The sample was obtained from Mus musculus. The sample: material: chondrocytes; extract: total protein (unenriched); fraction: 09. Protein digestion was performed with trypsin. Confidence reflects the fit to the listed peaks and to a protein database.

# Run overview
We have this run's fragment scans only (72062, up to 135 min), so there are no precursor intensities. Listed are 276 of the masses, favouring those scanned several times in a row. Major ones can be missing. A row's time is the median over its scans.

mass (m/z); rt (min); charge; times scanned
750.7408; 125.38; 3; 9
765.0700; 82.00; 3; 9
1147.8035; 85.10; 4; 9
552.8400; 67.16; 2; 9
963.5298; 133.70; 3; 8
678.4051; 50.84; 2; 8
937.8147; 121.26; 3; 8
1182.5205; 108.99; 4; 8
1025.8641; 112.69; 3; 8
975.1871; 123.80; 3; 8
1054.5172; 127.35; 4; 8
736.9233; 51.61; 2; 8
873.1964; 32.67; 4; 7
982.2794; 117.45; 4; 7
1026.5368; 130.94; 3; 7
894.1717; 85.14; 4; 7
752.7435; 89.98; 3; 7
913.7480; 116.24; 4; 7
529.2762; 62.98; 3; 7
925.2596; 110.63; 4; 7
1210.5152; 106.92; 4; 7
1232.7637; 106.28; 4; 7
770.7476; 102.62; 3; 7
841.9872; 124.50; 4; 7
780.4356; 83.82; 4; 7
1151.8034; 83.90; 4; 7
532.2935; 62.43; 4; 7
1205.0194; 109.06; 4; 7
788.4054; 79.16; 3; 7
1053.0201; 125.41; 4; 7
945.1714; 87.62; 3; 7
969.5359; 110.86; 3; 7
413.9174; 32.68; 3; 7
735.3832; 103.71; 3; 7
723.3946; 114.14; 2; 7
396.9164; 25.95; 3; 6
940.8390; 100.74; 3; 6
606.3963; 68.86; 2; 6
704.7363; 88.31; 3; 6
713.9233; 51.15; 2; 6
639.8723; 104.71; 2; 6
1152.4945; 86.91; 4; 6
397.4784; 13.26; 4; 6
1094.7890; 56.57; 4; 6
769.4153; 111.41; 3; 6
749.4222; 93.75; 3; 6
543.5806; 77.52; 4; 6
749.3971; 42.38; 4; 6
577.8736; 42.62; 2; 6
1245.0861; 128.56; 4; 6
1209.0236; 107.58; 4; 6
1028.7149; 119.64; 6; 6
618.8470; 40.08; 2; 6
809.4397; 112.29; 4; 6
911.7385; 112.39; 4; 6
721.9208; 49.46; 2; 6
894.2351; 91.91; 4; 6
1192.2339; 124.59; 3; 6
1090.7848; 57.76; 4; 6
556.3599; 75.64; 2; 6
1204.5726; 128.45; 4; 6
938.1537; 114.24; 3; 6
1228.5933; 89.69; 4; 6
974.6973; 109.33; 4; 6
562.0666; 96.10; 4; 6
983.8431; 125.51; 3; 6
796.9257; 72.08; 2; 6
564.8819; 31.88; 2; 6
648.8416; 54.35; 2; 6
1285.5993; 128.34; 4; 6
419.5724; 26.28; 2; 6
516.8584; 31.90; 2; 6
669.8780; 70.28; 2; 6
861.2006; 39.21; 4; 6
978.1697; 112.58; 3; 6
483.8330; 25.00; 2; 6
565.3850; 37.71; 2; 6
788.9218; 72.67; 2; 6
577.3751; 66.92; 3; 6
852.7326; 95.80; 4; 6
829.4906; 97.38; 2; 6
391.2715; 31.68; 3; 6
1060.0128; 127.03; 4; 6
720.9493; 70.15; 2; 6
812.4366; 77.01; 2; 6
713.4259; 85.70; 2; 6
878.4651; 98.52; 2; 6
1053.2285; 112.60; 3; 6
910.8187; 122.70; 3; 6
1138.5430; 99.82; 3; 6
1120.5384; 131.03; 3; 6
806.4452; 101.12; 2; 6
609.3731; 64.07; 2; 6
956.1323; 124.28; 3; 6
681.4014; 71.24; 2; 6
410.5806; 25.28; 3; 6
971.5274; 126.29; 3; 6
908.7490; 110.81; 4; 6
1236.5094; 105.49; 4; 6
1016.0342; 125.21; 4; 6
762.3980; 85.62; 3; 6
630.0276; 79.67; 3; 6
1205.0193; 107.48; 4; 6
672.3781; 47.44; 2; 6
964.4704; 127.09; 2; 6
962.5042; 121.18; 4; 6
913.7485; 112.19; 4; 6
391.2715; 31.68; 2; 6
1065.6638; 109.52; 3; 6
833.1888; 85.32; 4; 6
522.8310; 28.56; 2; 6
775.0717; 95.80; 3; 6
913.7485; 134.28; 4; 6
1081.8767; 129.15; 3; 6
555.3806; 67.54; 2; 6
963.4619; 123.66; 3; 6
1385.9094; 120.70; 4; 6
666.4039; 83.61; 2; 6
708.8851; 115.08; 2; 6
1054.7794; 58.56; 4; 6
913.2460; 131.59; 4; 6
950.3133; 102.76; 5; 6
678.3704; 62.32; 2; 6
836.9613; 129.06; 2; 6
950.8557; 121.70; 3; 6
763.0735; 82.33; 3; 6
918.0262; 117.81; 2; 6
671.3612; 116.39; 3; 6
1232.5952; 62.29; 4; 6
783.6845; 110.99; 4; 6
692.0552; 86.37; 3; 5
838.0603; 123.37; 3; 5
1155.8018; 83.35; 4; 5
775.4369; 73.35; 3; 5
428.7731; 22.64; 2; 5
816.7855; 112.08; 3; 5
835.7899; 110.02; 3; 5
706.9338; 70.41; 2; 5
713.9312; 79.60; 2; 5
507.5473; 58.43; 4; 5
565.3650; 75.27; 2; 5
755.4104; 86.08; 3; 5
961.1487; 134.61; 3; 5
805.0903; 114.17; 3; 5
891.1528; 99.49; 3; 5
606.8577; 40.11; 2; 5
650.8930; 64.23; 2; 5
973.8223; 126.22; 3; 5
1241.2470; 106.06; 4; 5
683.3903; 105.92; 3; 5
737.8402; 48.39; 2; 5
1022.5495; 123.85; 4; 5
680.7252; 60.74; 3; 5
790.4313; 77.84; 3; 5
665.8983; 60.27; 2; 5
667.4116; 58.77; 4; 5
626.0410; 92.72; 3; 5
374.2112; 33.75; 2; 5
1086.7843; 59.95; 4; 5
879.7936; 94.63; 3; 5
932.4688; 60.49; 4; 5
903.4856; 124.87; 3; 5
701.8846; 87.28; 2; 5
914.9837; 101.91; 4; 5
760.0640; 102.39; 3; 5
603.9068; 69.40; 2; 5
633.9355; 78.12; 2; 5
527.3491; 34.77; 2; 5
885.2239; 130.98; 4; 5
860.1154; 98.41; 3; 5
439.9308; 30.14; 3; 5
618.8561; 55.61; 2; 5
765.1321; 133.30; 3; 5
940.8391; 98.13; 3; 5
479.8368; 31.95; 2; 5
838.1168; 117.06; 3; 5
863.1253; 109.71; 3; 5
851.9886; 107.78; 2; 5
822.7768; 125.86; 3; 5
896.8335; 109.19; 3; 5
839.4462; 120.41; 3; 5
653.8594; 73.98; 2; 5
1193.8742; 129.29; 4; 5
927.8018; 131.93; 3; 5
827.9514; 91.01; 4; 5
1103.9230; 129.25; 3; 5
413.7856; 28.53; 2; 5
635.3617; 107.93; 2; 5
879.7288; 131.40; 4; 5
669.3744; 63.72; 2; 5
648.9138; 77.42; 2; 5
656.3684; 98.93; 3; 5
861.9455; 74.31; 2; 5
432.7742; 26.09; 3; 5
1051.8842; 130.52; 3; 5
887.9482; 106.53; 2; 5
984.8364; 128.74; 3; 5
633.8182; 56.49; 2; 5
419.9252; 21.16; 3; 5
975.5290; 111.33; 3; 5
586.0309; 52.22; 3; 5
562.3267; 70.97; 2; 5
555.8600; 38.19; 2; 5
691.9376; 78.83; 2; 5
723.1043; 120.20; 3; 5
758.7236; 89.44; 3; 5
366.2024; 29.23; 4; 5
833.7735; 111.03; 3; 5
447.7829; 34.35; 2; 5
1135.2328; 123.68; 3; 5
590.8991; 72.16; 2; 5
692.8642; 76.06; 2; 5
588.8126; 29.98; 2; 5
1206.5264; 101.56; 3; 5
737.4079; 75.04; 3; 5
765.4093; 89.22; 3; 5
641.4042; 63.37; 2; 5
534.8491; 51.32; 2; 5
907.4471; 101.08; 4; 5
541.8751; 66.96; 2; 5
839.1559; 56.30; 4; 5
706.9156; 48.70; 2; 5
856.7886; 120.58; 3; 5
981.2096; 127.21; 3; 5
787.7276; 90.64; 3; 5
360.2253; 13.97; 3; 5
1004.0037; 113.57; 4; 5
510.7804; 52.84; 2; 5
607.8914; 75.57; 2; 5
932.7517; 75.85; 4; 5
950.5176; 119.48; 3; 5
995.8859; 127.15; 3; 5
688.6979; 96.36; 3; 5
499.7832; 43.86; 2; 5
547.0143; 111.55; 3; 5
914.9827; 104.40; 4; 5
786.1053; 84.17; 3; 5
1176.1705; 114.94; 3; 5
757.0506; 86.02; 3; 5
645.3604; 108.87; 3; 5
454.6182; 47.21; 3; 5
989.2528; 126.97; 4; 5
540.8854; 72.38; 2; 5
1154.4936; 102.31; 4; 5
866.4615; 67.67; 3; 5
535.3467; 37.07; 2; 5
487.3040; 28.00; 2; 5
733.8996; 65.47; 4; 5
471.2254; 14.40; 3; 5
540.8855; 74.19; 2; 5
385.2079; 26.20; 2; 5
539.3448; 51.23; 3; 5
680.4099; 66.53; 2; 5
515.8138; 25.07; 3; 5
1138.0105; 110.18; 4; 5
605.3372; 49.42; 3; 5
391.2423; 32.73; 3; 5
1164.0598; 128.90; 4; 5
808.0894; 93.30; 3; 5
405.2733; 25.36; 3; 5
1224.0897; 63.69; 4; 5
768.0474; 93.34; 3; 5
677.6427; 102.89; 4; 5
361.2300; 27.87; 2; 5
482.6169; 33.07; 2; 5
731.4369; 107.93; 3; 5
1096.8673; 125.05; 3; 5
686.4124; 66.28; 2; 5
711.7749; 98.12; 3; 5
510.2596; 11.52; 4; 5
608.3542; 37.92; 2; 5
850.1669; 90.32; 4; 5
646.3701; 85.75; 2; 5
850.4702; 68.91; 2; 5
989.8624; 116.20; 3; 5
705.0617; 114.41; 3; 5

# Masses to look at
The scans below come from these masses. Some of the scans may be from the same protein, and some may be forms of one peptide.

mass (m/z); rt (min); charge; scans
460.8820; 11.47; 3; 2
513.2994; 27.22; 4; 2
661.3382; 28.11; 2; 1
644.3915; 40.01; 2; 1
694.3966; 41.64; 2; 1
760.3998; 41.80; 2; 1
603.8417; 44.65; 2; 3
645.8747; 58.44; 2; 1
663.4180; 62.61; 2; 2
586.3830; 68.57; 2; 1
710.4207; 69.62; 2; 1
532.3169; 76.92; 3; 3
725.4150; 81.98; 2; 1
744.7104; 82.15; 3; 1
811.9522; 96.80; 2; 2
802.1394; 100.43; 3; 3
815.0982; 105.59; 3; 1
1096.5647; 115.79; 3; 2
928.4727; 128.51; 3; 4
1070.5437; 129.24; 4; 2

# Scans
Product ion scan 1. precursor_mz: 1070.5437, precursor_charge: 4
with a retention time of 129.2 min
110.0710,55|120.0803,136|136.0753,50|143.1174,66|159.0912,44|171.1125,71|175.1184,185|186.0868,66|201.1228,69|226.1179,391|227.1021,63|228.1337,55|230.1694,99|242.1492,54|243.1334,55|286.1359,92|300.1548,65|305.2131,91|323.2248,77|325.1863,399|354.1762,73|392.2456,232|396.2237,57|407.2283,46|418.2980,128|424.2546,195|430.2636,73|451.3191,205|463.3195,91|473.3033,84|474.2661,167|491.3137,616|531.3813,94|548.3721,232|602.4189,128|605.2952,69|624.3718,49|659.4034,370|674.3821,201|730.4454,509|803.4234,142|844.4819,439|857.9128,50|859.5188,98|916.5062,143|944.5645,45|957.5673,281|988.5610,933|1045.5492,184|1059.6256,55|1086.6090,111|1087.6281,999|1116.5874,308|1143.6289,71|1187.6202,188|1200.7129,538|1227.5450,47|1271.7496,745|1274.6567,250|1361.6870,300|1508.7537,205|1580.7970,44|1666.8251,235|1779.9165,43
Ions assigned:
- 175.1184: y1 +R
- 474.2661: y4 +GLE
- 674.3821: y6 +SL
- 803.4234: y7 +E
- 916.5062: y8 +L
- 1045.5492: y9 +E
- 1116.5874: y10 +A
- 1187.6202: y11 +A
- 1274.6567: y12 +S
- 1361.6870: y13 +S
- 1508.7537: y14 +F
- 1666.8251: y16 +SA
- 1779.9165: y17 +L
- 392.2456: b1 +(+304.21)-S
- 491.3137: b2 +V
- 659.4034: b4 +PA
- 730.4454: b5 +A
- 844.4819: b6 +N
- 957.5673: b7 +L
- 1086.6090: b8 +E
- 1143.6289: b9 +G
- 473.3033: b2-H2O
- 463.3195: a2
- 143.1174: internal-LG-CO
- 171.1125: internal-LG
- 186.0868: internal-AN
- 201.1228: internal-LS
- 228.1337: internal-NL
- 242.1492: internal-ALG
- 243.1334: internal-LE
- 300.1548: internal-LEG
- 354.1762: internal-PAAN
- 120.0803: immonium F
- 305.2131: tag ion
Putative peptide: (+304.21)-SVPAANLEGNNSGDTALGLEAVDLSAFSSAAELESLGLER (near certain)
Protein: Splicing regulator SDE2 (Sde2, Q8K1J5)

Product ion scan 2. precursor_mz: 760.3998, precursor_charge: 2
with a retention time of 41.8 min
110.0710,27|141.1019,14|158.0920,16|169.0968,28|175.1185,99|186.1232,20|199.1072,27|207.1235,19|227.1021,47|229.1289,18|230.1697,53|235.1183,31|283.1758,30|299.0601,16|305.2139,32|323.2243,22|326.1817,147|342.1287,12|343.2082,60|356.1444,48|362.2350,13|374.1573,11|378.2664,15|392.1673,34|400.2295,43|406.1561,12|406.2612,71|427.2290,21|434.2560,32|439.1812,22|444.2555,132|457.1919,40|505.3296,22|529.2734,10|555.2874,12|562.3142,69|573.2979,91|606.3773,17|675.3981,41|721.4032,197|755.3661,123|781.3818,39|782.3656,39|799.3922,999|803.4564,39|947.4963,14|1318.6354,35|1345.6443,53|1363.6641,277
Ions assigned:
- 175.1185: y1 +R
- 343.2082: y3 +PA
- 444.2555: y4 +T
- 573.2979: y5 +E
- 799.3922: y7 +PE
- 406.2612: b1 +(+304.21)-T
- 505.3296: b2 +V
- 606.3773: b3 +T
- 721.4032: b4 +D
- 947.4963: b6 +PE
- 158.0920: y1-NH3
- 229.1289: y2-NH3
- 326.1817: y3-NH3
- 427.2290: y4-NH3
- 555.2874: y5-H2O
- 781.3818: y7-H2O
- 782.3656: y7-NH3
- 378.2664: a1
- 141.1019: internal-PA-CO
- 169.0968: internal-PA
- 199.1072: internal-TP
- 227.1021: internal-PE
- 342.1287: internal-DPE
- 356.1444: internal-PEE
- 457.1919: internal-PEET
- 305.2139: tag ion
Putative peptide: (+304.21)-TVTDPEETPAR (near certain)
Protein: Splicing regulator SDE2 (Sde2, Q8K1J5)

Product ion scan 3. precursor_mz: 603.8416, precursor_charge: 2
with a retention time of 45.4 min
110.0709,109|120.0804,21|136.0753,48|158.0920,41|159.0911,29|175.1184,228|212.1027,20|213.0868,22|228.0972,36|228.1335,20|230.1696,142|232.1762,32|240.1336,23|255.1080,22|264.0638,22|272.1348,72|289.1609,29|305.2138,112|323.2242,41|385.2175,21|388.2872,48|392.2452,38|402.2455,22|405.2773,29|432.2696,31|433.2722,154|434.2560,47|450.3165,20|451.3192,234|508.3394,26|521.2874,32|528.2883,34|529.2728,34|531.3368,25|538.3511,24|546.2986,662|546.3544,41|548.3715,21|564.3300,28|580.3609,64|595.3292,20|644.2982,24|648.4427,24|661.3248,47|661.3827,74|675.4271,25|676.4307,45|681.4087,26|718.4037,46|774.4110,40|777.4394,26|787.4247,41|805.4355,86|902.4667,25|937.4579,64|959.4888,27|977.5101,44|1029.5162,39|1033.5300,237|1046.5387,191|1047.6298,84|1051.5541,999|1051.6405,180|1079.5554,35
Ions assigned:
- 175.1184: y1 +R
- 289.1609: y2 +N
- 402.2455: y3 +L
- 546.2986: y5 +GS
- 661.3248: y6 +D
- 774.4110: y7 +I
- 433.2722: b1 +(+304.21)-Q
- 546.3544: b2 +I
- 661.3827: b3 +D
- 718.4037: b4 +G
- 805.4355: b5 +S
- 158.0920: y1-NH3
- 272.1348: y2-NH3
- 385.2175: y3-NH3
- 528.2883: y5-H2O
- 529.2728: y5-NH3
- 644.2982: y6-NH3
- 787.4247: b5-H2O
- 405.2773: a1
- 777.4394: a5
- 595.3292: precursor-NH3 2+
- 305.2138: tag ion
Putative peptide: (+304.21)-QIDGSLNR (near certain)
Protein: Phosphorylase b kinase regulatory subunit beta (Phkb, Q7TSH2)

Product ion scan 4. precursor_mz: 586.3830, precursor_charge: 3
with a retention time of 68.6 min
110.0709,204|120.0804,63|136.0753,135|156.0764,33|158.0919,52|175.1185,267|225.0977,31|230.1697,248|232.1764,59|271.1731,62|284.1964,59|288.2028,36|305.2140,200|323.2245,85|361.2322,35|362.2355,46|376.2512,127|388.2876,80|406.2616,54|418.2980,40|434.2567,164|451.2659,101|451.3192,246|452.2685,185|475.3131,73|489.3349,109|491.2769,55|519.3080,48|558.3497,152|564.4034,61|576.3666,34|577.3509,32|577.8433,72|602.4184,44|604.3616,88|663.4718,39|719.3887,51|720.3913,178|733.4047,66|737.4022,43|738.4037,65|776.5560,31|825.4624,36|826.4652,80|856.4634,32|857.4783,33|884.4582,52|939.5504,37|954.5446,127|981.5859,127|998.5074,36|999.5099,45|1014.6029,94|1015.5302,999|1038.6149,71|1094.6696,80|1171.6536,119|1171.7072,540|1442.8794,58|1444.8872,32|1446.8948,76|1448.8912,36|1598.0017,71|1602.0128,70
Ions assigned:
- 451.3192: y1 +K(+304.21)
- 564.4034: y2 +I
- 663.4718: y3 +V
- 776.5560: y4 +I
- 434.2567: b1 +(+304.21)-E
- 981.5859: b3 +K(+304.21)D
- 1094.6696: b4 +I
- 406.2616: a1
- 305.2140: tag ion
Putative peptide: (+304.21)-EK(+304.21)DIVIK(+304.21) (very likely)
Protein: Protein diaphanous homolog 1 (Diaph1, O08808)

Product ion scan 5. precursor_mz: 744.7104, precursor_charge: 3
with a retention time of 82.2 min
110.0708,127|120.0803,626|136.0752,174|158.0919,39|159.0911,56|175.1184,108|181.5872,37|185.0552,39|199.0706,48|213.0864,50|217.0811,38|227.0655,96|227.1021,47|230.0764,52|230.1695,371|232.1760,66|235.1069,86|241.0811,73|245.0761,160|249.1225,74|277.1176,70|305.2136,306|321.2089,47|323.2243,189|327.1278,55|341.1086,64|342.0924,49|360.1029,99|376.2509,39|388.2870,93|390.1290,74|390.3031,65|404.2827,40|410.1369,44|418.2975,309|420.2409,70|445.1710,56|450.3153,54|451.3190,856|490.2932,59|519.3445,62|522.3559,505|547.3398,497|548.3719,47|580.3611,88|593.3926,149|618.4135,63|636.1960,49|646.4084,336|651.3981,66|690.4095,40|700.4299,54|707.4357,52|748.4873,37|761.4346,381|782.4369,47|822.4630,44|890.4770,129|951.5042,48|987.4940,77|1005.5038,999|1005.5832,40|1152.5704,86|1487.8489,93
Ions assigned:
- 451.3190: y1 +K(+304.21)
- 522.3559: y2 +A
- 593.3926: y3 +A
- 707.4357: y4 +N
- 822.4630: y5 +D
- 951.5042: y6 +E
- 418.2975: b1 +(+304.21)-L
- 547.3398: b2 +E
- 646.4084: b3 +V
- 761.4346: b4 +D
- 890.4770: b5 +E
- 1005.5038: b6 +D
- 1152.5704: b7 +F
- 690.4095: y4-NH3
- 987.4940: b6-H2O
- 390.3031: a1
- 519.3445: a2
- 618.4135: a3
- 217.0811: internal-DE-CO
- 227.0655: internal-DE-H2O
- 230.0764: internal-DN
- 245.0761: internal-DE
- 249.1225: internal-FE-CO
- 277.1176: internal-FE
- 342.0924: internal-DED-H2O
- 360.1029: internal-DED
- 120.0803: immonium F
- 305.2136: tag ion
Putative peptide: (+304.21)-LEVDEDFEEDNAAK(+304.21) (near certain)
Protein: Pre-mRNA-splicing factor ATP-dependent RNA helicase PRP16 (Dhx38, Q80X98)

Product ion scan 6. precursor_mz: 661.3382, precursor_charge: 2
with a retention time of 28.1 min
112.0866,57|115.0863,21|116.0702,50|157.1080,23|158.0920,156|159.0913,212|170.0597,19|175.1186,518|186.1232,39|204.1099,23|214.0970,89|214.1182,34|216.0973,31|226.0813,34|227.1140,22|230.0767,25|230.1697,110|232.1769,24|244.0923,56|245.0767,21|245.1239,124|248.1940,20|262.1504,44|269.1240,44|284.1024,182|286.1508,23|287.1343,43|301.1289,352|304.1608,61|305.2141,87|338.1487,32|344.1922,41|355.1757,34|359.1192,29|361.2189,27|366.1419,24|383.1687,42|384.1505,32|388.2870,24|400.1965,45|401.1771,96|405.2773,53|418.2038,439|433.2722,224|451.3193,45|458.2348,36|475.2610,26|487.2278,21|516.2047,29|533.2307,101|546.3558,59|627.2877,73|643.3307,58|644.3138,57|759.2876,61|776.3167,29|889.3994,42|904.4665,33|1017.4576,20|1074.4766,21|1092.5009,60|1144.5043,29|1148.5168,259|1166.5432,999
Ions assigned:
- 175.1186: y1 +R
- 304.1608: y2 +E
- 418.2038: y3 +N
- 533.2307: y4 +D
- 776.3167: y6 +NE
- 889.3994: y7 +I
- 433.2722: b1 +(+304.21)-Q
- 546.3558: b2 +I
- 904.4665: b5 +NED
- 157.1080: y1-H2O
- 158.0920: y1-NH3
- 286.1508: y2-H2O
- 287.1343: y2-NH3
- 400.1965: y3-H2O
- 401.1771: y3-NH3
- 516.2047: y4-NH3
- 759.2876: y6-NH3
- 405.2773: a1
- 359.1192: internal-NED
- 112.0866: immonium R-NH3
- 305.2141: tag ion
Putative peptide: (+304.21)-QINEDNER (near certain)
Protein: Pre-mRNA-splicing factor ATP-dependent RNA helicase PRP16 (Dhx38, Q80X98)

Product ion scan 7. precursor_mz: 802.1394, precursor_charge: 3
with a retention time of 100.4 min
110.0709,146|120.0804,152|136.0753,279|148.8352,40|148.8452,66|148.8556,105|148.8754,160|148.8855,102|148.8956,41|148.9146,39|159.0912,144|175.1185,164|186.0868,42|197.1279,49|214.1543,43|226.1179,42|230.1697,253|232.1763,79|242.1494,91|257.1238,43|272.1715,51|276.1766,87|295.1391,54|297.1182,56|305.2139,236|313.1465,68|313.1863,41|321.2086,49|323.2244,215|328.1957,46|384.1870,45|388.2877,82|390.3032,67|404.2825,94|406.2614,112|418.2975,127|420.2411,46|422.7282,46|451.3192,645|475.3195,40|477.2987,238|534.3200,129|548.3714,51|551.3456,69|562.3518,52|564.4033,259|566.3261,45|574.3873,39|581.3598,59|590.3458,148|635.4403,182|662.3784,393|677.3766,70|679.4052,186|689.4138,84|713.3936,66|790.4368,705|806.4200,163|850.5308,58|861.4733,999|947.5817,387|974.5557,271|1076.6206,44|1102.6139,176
Ions assigned:
- 451.3192: y1 +K(+304.21)
- 564.4033: y2 +L
- 635.4403: y3 +A
- 850.5308: y5 +SQ
- 947.5817: y6 +P
- 1076.6206: y7 +E
- 406.2614: b1 +(+304.21)-T
- 477.2987: b2 +A
- 534.3200: b3 +G
- 662.3784: b4 +Q
- 790.4368: b5 +Q
- 861.4733: b6 +A
- 974.5557: b7 +L
- 1102.6139: b8 +Q
- 186.0868: internal-GQ
- 214.1543: internal-LQ-CO
- 242.1494: internal-LQ
- 257.1238: internal-QQ
- 313.1863: internal-QAL
- 384.1870: internal-PSQA
- 305.2139: tag ion
Putative peptide: (+304.21)-TAGQQALQILEPSQALK(+304.21) (near certain)
Protein: DNA polymerase kappa (Polk, Q9QUG2)

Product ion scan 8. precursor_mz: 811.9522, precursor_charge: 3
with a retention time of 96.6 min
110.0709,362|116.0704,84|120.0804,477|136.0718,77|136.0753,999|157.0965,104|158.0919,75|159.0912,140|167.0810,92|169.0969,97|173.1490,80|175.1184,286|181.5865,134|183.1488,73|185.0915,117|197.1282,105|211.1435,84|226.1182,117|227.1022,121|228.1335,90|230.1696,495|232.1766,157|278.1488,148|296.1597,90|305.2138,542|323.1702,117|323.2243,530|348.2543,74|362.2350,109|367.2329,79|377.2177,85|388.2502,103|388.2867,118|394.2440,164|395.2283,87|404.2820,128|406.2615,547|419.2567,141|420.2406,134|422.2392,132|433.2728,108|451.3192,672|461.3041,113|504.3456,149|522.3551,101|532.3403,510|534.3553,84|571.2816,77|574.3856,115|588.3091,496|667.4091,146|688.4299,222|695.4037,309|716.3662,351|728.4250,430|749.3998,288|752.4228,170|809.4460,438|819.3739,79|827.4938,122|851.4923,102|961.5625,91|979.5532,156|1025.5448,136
Ions assigned: none
Putative peptide: no peptide assigned

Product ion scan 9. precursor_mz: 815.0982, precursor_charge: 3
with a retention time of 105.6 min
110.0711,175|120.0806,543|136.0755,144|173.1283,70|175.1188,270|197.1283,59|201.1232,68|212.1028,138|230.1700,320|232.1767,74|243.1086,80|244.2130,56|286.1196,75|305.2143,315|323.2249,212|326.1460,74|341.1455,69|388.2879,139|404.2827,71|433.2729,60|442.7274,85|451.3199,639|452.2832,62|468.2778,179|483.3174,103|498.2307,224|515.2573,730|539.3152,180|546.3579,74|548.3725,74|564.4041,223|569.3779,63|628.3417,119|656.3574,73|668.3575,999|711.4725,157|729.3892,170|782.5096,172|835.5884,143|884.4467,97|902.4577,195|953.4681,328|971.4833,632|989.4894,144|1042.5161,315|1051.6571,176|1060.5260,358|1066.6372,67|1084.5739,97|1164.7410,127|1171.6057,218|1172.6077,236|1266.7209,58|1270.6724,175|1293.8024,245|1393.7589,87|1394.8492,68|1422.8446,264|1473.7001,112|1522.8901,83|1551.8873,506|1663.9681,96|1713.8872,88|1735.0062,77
Ions assigned:
- 175.1188: y1 +R
- 515.2573: y4 +PNE
- 628.3417: y5 +I
- 729.3892: y6 +T
- 971.4833: y8 +NQ
- 1084.5739: y9 +I
- 1171.6057: y10 +S
- 1270.6724: y11 +V
- 468.2778: b1 +(+304.21)-Y
- 539.3152: b2 +A
- 668.3575: b3 +E
- 902.4577: b5 +FS
- 989.4894: b6 +S
- 1060.5260: b7 +A
- 498.2307: y4-NH3
- 884.4467: b5-H2O
- 1042.5161: b7-H2O
- 173.1283: internal-SI-CO
- 201.1232: internal-SI
- 212.1028: internal-PN
- 243.1086: internal-NQ
- 341.1455: internal-PNE
- 120.0806: immonium F
- 136.0755: immonium Y
- 305.2143: tag ion
- 1172.6077: y10 13C
Putative peptide: (+304.21)-YAEFSSALVSINQTIPNER (near certain)
Protein: Vacuolar protein sorting-associated protein 52 homolog (Vps52, Q8C754)

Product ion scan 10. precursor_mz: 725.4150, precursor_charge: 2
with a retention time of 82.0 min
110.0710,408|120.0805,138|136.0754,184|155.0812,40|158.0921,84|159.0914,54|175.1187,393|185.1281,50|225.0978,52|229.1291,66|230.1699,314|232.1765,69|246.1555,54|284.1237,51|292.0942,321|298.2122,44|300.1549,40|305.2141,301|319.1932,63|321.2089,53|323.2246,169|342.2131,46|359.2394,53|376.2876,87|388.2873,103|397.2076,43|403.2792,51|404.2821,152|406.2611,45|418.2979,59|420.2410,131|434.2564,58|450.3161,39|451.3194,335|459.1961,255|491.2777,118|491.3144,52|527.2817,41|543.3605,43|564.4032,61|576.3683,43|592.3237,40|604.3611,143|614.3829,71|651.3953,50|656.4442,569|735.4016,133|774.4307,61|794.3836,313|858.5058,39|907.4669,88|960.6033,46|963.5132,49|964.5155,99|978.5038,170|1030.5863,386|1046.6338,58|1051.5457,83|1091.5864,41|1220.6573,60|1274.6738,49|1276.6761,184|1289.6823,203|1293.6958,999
Ions assigned:
- 175.1187: y1 +R
- 246.1555: y2 +A
- 359.2394: y3 +I
- 543.3605: y5 +AI
- 656.4442: y6 +L
- 858.5058: y8 +SD
- 1030.5863: y10 +AT
- 420.2410: b1 +(+304.21)-D
- 491.2777: b2 +A
- 592.3237: b3 +T
- 794.3836: b5 +SD
- 907.4669: b6 +L
- 978.5038: b7 +A
- 1091.5864: b8 +I
- 158.0921: y1-NH3
- 229.1291: y2-NH3
- 342.2131: y3-NH3
- 298.2122: internal-LAI
- 300.1549: internal-DLA
- 305.2141: tag ion
Putative peptide: (+304.21)-DATSDLAIIAR (near certain)
Protein: Pre-mRNA-splicing factor ATP-dependent RNA helicase PRP16 (Dhx38, Q80X98)

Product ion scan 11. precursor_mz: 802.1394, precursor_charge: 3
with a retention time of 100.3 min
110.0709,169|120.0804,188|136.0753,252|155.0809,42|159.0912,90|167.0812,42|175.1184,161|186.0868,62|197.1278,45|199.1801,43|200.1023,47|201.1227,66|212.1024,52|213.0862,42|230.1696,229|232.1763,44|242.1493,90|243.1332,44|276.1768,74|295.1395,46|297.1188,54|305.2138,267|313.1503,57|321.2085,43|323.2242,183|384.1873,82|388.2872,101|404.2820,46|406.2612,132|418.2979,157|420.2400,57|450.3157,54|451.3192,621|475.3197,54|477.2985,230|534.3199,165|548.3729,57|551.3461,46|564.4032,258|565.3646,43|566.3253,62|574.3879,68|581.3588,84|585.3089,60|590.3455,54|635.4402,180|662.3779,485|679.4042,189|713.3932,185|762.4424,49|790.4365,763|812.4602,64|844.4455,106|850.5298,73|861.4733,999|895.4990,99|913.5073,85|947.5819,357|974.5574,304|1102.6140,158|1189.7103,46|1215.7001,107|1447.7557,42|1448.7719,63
The same precursor as scan 7 and at about the same time. The peaks in common include that scan's b6, b7, b8, y1, y2, y3, y5 and y6.
Ions assigned:
- 451.3192: y1 +K(+304.21)
- 564.4032: y2 +L
- 635.4402: y3 +A
- 850.5298: y5 +SQ
- 947.5819: y6 +P
- 1189.7103: y8 +LE
- 406.2612: b1 +(+304.21)-T
- 477.2985: b2 +A
- 534.3199: b3 +G
- 662.3779: b4 +Q
- 790.4365: b5 +Q
- 861.4733: b6 +A
- 974.5574: b7 +L
- 1102.6140: b8 +Q
- 1215.7001: b9 +I
- 844.4455: b6-NH3
- 762.4424: a5
- 186.0868: internal-GQ
- 200.1023: internal-QA
- 242.1493: internal-LQ
- 243.1332: internal-LE
- 295.1395: internal-PSQ-H2O
- 313.1503: internal-PSQ
- 384.1873: internal-PSQA
- 305.2138: tag ion
Putative peptide: (+304.21)-TAGQQALQILEPSQALK(+304.21) (near certain)
Protein: DNA polymerase kappa (Polk, Q9QUG2)

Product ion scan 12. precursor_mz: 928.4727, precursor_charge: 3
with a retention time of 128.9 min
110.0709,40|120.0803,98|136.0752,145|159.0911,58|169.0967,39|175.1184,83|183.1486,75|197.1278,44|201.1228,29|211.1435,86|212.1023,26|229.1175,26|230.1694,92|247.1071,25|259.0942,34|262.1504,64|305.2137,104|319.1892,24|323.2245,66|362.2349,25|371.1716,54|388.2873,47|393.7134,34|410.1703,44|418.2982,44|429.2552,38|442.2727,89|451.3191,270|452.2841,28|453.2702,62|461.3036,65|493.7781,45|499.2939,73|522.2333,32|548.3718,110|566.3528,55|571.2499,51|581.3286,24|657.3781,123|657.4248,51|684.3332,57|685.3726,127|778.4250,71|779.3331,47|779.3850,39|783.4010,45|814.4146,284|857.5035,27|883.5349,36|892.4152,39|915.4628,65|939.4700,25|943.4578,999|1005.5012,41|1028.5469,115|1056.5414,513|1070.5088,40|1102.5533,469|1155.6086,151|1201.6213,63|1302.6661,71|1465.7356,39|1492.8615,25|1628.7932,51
Ions assigned:
- 175.1184: y1 +R
- 262.1504: y2 +S
- 522.2333: y4 +ME
- 779.3331: y6 +QE
- 892.4152: y7 +I
- 1005.5012: y8 +L
- 1102.5533: y9 +P
- 1201.6213: y10 +V
- 1302.6661: y11 +T
- 1465.7356: y12 +Y
- 1628.7932: y13 +Y
- 442.2727: b1 +(+304.21)-H
- 499.2939: b2 +G
- 685.3726: b3 +W
- 814.4146: b4 +E
- 943.4578: b5 +E
- 1056.5414: b6 +L
- 1155.6086: b7 +V
- 657.3781: a3
- 915.4628: a5
- 1028.5469: a6
- 183.1486: internal-PL-CO
- 197.1278: internal-VP
- 201.1228: internal-TV
- 211.1435: internal-PL
- 259.0942: internal-EE
- 452.2841: internal-PLIQ
- 581.3286: internal-PLIQE
- 110.0709: immonium H
- 136.0752: immonium Y
- 159.0911: immonium W
- 305.2137: tag ion
Putative peptide: (+304.21)-HGWEELVYYTVPLIQEMESR (near certain)
Protein: Protein NipSnap homolog 2 (Nipsnap2, O55126)

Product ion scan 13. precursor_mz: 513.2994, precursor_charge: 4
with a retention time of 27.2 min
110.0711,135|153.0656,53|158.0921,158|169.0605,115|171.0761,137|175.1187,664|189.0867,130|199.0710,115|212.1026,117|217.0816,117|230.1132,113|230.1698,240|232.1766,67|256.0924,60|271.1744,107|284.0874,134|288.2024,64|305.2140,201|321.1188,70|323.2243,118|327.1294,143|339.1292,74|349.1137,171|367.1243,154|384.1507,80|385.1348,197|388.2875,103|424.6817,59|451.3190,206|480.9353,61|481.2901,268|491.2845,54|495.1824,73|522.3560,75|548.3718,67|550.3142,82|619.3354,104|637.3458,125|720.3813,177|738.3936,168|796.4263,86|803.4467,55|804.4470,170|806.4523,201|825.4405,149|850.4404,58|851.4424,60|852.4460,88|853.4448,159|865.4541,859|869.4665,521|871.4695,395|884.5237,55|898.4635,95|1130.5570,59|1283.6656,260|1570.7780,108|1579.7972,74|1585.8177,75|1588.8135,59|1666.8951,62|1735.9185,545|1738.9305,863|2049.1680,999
Ions assigned: none
Putative peptide: none found

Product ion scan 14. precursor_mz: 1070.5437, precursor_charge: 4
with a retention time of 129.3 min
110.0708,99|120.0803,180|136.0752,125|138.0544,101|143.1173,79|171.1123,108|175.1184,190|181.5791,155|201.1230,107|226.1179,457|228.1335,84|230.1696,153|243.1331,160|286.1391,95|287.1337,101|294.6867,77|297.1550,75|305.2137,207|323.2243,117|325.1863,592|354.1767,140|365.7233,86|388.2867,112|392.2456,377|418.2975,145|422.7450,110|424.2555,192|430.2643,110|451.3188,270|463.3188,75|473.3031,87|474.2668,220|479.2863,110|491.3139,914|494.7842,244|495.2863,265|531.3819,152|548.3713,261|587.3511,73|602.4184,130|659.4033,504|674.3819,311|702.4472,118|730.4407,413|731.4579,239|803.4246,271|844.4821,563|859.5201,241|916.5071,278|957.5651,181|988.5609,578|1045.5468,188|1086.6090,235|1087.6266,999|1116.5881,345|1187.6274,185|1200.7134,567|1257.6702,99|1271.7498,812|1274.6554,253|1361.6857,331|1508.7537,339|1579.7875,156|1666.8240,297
The same precursor as scan 1 and at about the same time. Recurring here: that scan's y8, y9, y10, y11, y12, y13, y14 and y16.
Ions assigned:
- 175.1184: y1 +R
- 474.2668: y4 +GLE
- 587.3511: y5 +L
- 674.3819: y6 +S
- 803.4246: y7 +E
- 916.5071: y8 +L
- 1045.5468: y9 +E
- 1116.5881: y10 +A
- 1187.6274: y11 +A
- 1274.6554: y12 +S
- 1361.6857: y13 +S
- 1508.7537: y14 +F
- 1579.7875: y15 +A
- 1666.8240: y16 +S
- 392.2456: b1 +(+304.21)-S
- 491.3139: b2 +V
- 659.4033: b4 +PA
- 730.4407: b5 +A
- 844.4821: b6 +N
- 957.5651: b7 +L
- 1086.6090: b8 +E
- 1257.6702: b10 +GN
- 287.1337: y2-NH3
- 473.3031: b2-H2O
- 463.3188: a2
- 702.4472: a5
- 143.1173: internal-LG-CO
- 171.1123: internal-LG
- 201.1230: internal-LS
- 228.1335: internal-NL
- 243.1331: internal-LE
- 286.1391: internal-AVD
- 354.1767: internal-PAAN
- 120.0803: immonium F
- 305.2137: tag ion
Putative peptide: (+304.21)-SVPAANLEGNNSGDTALGLEAVDLSAFSSAAELESLGLER (near certain)
Protein: Splicing regulator SDE2 (Sde2, Q8K1J5)

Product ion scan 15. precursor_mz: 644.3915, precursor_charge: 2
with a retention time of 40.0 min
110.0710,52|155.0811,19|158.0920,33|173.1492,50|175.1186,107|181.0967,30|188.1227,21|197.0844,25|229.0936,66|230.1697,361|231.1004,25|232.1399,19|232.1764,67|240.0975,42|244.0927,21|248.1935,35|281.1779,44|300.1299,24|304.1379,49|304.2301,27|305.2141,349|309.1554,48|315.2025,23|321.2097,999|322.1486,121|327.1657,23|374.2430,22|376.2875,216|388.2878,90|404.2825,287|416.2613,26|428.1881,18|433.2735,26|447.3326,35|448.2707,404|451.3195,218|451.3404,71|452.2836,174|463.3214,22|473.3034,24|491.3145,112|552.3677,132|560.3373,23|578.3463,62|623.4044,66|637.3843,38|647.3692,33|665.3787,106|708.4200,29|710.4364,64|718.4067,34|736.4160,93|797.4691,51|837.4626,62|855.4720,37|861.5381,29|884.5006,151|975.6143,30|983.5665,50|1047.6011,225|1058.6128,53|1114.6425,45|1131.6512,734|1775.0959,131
Ions assigned:
- 451.3195: y1 +K(+304.21)
- 552.3677: y2 +T
- 623.4044: y3 +A
- 710.4364: y4 +S
- 797.4691: y5 +S
- 884.5006: y6 +S
- 404.2825: b1 +(+304.21)-V
- 491.3145: b2 +S
- 578.3463: b3 +S
- 665.3787: b4 +S
- 736.4160: b5 +A
- 837.4626: b6 +T
- 473.3034: b2-H2O
- 560.3373: b3-H2O
- 647.3692: b4-H2O
- 718.4067: b5-H2O
- 376.2875: a1
- 463.3214: a2
- 637.3843: a4
- 708.4200: a5
- 305.2141: tag ion
Putative peptide: (+304.21)-VSSSATK(+304.21) (near certain)
Protein: Ubiquitin-associated protein 1 (Ubap1, Q8BH48)

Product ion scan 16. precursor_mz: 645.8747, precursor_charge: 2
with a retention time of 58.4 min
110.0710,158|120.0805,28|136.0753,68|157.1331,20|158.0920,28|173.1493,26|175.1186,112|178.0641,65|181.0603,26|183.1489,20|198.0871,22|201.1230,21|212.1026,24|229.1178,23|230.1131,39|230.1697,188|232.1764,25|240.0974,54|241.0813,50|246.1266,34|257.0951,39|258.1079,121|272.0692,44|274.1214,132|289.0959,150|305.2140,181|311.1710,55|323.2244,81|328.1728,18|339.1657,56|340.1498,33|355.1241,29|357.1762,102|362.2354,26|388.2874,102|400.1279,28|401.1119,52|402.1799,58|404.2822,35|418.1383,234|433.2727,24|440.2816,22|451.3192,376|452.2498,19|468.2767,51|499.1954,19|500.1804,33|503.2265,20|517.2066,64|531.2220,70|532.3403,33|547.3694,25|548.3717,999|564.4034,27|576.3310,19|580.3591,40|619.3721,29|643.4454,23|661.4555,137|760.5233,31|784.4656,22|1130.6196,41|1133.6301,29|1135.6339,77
Ions assigned:
- 451.3192: y1 +K(+304.21)
- 548.3717: y2 +P
- 661.4555: y3 +L
- 760.5233: y4 +V
- 274.1214: b2 +IC(+57.02)
- 402.1799: b3 +Q
- 531.2220: b4 +E
- 643.4454: y3-H2O
- 246.1266: a2
- 503.2265: a4
- 339.1657: internal-QEV-H2O
- 357.1762: internal-QEV
- 400.1279: internal-C(+57.02)QE-H2O
- 418.1383: internal-C(+57.02)QE
- 517.2066: internal-C(+57.02)QEV
- 305.2140: tag ion
Putative peptide: IC(+57.02)QEVLPK(+304.21) (near certain)
Protein: Protein NipSnap homolog 2 (Nipsnap2, O55126)

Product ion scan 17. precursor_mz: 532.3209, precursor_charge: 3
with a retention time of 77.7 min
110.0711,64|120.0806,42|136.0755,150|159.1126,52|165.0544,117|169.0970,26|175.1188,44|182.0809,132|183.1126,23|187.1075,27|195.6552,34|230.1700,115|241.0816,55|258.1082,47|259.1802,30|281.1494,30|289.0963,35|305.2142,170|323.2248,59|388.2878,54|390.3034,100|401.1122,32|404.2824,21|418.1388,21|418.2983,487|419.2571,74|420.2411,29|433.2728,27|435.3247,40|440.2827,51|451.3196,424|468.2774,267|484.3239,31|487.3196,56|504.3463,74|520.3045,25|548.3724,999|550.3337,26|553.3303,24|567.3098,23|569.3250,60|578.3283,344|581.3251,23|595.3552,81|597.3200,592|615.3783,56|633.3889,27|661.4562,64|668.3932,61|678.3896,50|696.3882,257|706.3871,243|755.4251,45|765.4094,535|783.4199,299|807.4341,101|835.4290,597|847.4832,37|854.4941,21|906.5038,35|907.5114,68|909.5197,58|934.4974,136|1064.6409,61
Relative to scan 16, this peptide measures about 304.21 Da heavier. The peaks in common include scan 16's y1, y2 and y3. Shifted by that mass: that scan's b2 to 578.3283, b3 to 706.3871, b4 to 835.4290.
Ions assigned:
- 451.3196: y1 +K(+304.21)
- 548.3724: y2 +P
- 661.4562: y3 +L
- 418.2983: b1 +(+304.21)-I
- 578.3283: b2 +C(+57.02)
- 706.3871: b3 +Q
- 835.4290: b4 +E
- 934.4974: b5 +V
- 390.3034: a1
- 550.3337: a2
- 678.3896: a3
- 807.4341: a4
- 906.5038: a5
- 258.1082: internal-QE
- 289.0963: internal-C(+57.02)Q
- 418.1388: internal-C(+57.02)QE
- 305.2142: tag ion
Putative peptide: (+304.21)-IC(+57.02)QEVLPK(+304.21) (near certain)
Protein: Protein NipSnap homolog 2 (Nipsnap2, O55126)

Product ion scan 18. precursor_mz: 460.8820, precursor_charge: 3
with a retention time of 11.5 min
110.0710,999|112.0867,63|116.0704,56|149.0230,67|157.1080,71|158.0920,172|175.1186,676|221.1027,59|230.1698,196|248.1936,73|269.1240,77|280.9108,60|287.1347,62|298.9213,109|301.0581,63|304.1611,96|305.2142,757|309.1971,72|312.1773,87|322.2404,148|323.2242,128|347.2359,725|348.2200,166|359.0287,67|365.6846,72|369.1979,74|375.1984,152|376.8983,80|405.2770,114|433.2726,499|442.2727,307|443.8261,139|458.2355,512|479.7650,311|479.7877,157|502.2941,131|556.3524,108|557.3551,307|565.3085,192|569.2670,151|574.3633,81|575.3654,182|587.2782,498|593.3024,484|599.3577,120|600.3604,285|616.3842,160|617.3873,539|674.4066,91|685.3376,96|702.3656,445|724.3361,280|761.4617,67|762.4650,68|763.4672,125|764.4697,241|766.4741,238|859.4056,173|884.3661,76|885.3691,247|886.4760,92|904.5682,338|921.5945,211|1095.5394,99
Ions assigned:
- 175.1186: y1 +R
- 304.1611: y2 +E
- 375.1984: y3 +A
- 433.2726: b1 +(+304.21)-Q
- 593.3024: b2 +C(+57.02)
- 365.6846: b3 2+ +H
- 859.4056: b4 +E
- 157.1080: y1-H2O
- 158.0920: y1-NH3
- 287.1347: y2-NH3
- 458.2355: y4-CH4SO
- 587.2782: y5-CH4SO
- 724.3361: y6-CH4SO
- 884.3661: y7-CH4SO
- 405.2770: a1
- 565.3085: a2
- 702.3656: a3
- 110.0710: immonium H
- 112.0867: immonium R-NH3
- 305.2142: tag ion
Putative peptide: (+304.21)-QC(+57.02)HEM(+15.99)AER (near certain)
Protein: Splicing regulator SDE2 (Sde2, Q8K1J5)

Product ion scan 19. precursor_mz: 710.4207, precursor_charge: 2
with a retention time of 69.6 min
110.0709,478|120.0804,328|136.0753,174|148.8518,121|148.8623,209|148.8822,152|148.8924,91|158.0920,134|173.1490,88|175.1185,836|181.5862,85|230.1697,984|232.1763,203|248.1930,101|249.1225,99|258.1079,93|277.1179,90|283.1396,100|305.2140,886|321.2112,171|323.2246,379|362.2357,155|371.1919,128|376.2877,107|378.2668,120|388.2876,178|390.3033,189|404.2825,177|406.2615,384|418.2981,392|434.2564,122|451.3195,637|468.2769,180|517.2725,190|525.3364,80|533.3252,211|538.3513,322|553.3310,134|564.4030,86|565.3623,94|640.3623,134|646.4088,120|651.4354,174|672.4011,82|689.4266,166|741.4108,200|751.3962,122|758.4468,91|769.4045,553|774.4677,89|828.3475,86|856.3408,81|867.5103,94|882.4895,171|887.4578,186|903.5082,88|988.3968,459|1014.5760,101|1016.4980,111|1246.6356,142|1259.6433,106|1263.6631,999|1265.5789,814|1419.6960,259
Ions assigned:
- 451.3195: y1 +K(+304.21)
- 538.3513: y2 +S
- 651.4354: y3 +I
- 867.5103: y5 +SE
- 434.2564: y5 2+
- 1014.5760: y6 +F
- 406.2615: b1 +(+304.21)-T
- 553.3310: b2 +F
- 640.3623: b3 +S
- 769.4045: b4 +E
- 882.4895: b5 +I
- 751.3962: b4-H2O
- 378.2668: a1
- 525.3364: a2
- 741.4108: a4
- 120.0804: immonium F
- 305.2140: tag ion
Putative peptide: (+304.21)-TFSEISK(+304.21) (near certain)
Protein: DNA polymerase kappa (Polk, Q9QUG2)

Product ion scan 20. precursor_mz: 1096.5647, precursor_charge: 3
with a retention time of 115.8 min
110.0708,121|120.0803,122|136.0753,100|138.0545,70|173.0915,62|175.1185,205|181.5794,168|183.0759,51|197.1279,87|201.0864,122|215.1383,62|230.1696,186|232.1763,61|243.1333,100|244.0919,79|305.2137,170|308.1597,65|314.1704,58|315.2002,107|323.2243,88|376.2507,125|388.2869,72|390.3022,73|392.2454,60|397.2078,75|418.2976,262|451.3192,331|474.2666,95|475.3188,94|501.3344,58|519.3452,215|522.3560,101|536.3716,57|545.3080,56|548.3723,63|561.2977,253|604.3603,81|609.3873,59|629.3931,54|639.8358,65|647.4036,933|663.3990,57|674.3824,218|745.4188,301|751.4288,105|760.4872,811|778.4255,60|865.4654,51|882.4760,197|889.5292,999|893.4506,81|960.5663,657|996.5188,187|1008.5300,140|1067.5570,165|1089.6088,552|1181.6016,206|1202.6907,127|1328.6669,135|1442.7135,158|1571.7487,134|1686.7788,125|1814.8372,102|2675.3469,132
Ions assigned:
- 175.1185: y1 +R
- 474.2666: y4 +GLE
- 561.2977: y5 +S
- 674.3824: y6 +L
- 745.4188: y7 +A
- 882.4760: y8 +H
- 996.5188: y9 +N
- 1067.5570: y10 +A
- 1181.6016: y11 +N
- 1328.6669: y12 +F
- 1442.7135: y13 +N
- 1571.7487: y14 +E
- 1686.7788: y15 +D
- 1814.8372: y16 +Q
- 418.2976: b1 +(+304.21)-L
- 519.3452: b2 +T
- 647.4036: b3 +Q
- 760.4872: b4 +L
- 889.5292: b5 +E
- 960.5663: b6 +A
- 1089.6088: b7 +E
- 1202.6907: b8 +L
- 501.3344: b2-H2O
- 629.3931: b3-H2O
- 390.3022: a1
- 173.0915: internal-TA
- 183.0759: internal-EA-H2O
- 197.1279: internal-LT-H2O
- 201.0864: internal-EA
- 215.1383: internal-LT
- 243.1333: internal-LE
- 244.0919: internal-QD
- 314.1704: internal-LEA
- 110.0708: immonium H
- 120.0803: immonium F
- 305.2137: tag ion
Putative peptide: (+304.21)-LTQLEAELTAVQDENFNANHALSGLER (near certain)
Protein: Laminin subunit beta-2 (Lamb2, Q61292)

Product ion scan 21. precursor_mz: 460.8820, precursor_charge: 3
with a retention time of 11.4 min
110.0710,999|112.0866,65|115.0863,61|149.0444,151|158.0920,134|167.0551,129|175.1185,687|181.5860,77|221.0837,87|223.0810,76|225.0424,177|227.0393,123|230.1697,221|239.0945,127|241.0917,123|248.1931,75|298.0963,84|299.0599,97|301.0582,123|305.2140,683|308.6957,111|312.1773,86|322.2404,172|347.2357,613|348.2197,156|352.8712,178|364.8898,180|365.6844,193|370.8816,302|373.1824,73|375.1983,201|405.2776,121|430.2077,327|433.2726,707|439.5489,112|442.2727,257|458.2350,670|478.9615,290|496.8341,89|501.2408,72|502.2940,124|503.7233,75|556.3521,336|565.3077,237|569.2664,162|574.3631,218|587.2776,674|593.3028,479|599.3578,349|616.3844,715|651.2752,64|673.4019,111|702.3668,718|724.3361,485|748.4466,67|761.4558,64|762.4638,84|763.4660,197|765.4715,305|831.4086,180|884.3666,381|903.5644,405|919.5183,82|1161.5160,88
The same precursor as scan 18 and at about the same time. Recurring here: that scan's b1, b2, b3 2+, y1 and y3.
Ions assigned:
- 175.1185: y1 +R
- 375.1983: y3 +AE
- 651.2752: y5 +EM(+15.99)
- 433.2726: b1 +(+304.21)-Q
- 593.3028: b2 +C(+57.02)
- 365.6844: b3 2+ +H
- 430.2077: b4 2+ +E
- 503.7233: b5 2+ +M(+15.99)
- 158.0920: y1-NH3
- 458.2350: y4-CH4SO
- 587.2776: y5-CH4SO
- 724.3361: y6-CH4SO
- 884.3666: y7-CH4SO
- 405.2776: a1
- 565.3077: a2
- 702.3668: a3
- 439.5489: precursor-CH4SO 3+
- 110.0710: immonium H
- 112.0866: immonium R-NH3
- 305.2140: tag ion
Putative peptide: (+304.21)-QC(+57.02)HEM(+15.99)AER (near certain)
Protein: Splicing regulator SDE2 (Sde2, Q8K1J5)

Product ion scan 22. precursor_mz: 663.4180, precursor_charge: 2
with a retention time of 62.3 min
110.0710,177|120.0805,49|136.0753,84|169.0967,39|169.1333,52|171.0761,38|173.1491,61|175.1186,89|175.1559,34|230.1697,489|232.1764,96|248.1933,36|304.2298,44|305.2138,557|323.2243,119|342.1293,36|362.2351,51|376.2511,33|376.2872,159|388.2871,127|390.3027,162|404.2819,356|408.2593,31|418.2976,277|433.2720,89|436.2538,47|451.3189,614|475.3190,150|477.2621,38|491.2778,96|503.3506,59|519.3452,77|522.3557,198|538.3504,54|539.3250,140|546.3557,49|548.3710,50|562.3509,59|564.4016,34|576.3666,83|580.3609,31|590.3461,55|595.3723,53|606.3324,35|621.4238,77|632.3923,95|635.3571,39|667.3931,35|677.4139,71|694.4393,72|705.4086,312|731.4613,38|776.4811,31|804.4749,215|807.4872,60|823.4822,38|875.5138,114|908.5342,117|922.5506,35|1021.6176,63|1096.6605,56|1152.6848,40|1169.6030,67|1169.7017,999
Ions assigned:
- 451.3189: y1 +K(+304.21)
- 522.3557: y2 +A
- 621.4238: y3 +V
- 807.4872: y5 +GE
- 908.5342: y6 +T
- 418.2976: b1 +(+304.21)-L
- 519.3452: b2 +T
- 576.3666: b3 +G
- 705.4086: b4 +E
- 804.4749: b5 +V
- 875.5138: b6 +A
- 390.3027: a1
- 548.3710: a3
- 677.4139: a4
- 776.4811: a5
- 305.2138: tag ion
Putative peptide: (+304.21)-LTGEVAK(+304.21) (near certain)
Protein: Protein diaphanous homolog 1 (Diaph1, O08808)
Apparently also in the isolation window: (+304.21)-VVEVGSK(+304.21), charge 2, m/z 663.42; its peaks: b2 503.3506, y2 538.3504, y3 595.3723, b3 632.3923, y4 694.4393, b4 731.4613, y5 823.4822, y6 922.5506

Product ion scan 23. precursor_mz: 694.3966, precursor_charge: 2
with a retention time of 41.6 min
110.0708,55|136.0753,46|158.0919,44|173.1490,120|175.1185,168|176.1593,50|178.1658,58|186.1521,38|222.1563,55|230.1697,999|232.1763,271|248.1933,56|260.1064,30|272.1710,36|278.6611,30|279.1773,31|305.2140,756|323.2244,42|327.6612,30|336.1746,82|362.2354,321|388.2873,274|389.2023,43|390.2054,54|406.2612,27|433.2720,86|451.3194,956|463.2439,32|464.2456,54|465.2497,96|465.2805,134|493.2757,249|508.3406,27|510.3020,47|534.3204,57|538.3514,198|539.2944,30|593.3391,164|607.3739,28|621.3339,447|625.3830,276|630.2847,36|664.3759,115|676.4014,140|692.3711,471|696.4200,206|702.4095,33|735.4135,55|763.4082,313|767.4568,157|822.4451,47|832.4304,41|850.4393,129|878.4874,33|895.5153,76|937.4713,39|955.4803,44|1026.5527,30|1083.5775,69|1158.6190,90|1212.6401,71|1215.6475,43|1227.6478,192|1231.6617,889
Ions assigned:
- 451.3194: y1 +K(+304.21)
- 538.3514: y2 +S
- 625.3830: y3 +S
- 696.4200: y4 +A
- 767.4568: y5 +A
- 895.5153: y6 +Q
- 1026.5527: y7 +M
- 362.2354: b1 +(+304.21)-G
- 493.2757: b2 +M
- 621.3339: b3 +Q
- 692.3711: b4 +A
- 763.4082: b5 +A
- 850.4393: b6 +S
- 937.4713: b7 +S
- 607.3739: y3-H2O
- 878.4874: y6-NH3
- 832.4304: b6-H2O
- 465.2805: a2
- 593.3391: a3
- 664.3759: a4
- 735.4135: a5
- 822.4451: a6
- 260.1064: internal-MQ
- 305.2140: tag ion
Putative peptide: (+304.21)-GMQAASSK(+304.21) (near certain)
Protein: Splicing regulator SDE2 (Sde2, Q8K1J5)

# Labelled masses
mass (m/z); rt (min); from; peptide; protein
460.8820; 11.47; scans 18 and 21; (+304.21)-QC(+57.02)HEM(+15.99)AER; Sde2
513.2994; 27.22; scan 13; no label; -
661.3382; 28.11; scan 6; (+304.21)-QINEDNER; Dhx38
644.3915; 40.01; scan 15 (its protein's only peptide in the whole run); (+304.21)-VSSSATK(+304.21); Ubap1 (rests on one peptide)
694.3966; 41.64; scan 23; (+304.21)-GMQAASSK(+304.21); Sde2
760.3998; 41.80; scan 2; (+304.21)-TVTDPEETPAR; Sde2
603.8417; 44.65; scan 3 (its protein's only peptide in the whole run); (+304.21)-QIDGSLNR; Phkb (rests on one peptide)
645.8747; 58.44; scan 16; IC(+57.02)QEVLPK(+304.21); Nipsnap2
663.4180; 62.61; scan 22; (+304.21)-LTGEVAK(+304.21); Diaph1
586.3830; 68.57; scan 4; (+304.21)-EK(+304.21)DIVIK(+304.21); Diaph1
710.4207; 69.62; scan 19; (+304.21)-TFSEISK(+304.21); Polk
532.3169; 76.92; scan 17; (+304.21)-IC(+57.02)QEVLPK(+304.21); Nipsnap2
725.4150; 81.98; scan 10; (+304.21)-DATSDLAIIAR; Dhx38
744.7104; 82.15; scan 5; (+304.21)-LEVDEDFEEDNAAK(+304.21); Dhx38
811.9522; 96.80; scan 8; no label; -
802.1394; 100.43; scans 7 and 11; (+304.21)-TAGQQALQILEPSQALK(+304.21); Polk
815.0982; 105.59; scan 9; (+304.21)-YAEFSSALVSINQTIPNER; Vps52
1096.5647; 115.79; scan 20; (+304.21)-LTQLEAELTAVQDENFNANHALSGLER; Lamb2
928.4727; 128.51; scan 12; (+304.21)-HGWEELVYYTVPLIQEMESR; Nipsnap2
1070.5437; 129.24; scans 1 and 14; (+304.21)-SVPAANLEGNNSGDTALGLEAVDLSAFSSAAELESLGLER; Sde2

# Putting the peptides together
- Scans 1, 2, 14, 18, 21 and 23: 4 peptides of Splicing regulator SDE2 (Sde2, Q8K1J5). These scans cover residues 159-166, 174-181, 317-327 and 361-400 of its 448 residues.
- Scans 4 and 22: 2 peptides of Protein diaphanous homolog 1 (Diaph1, O08808). These scans cover residues 106-112 and 535-541 of its 1255 residues.
- Scans 5, 6 and 10: 3 peptides of Pre-mRNA-splicing factor ATP-dependent RNA helicase PRP16 (Dhx38, Q80X98). These scans cover residues 370-377, 392-405 and 436-446 of its 1228 residues.
- Scans 7, 11 and 19: 2 peptides of DNA polymerase kappa (Polk, Q9QUG2). These scans cover residues 420-426 and 586-602 of its 852 residues.
- Scans 12, 16 and 17: 2 peptides of Protein NipSnap homolog 2 (Nipsnap2, O55126). These scans cover residues 87-94 and 251-270 of its 281 residues.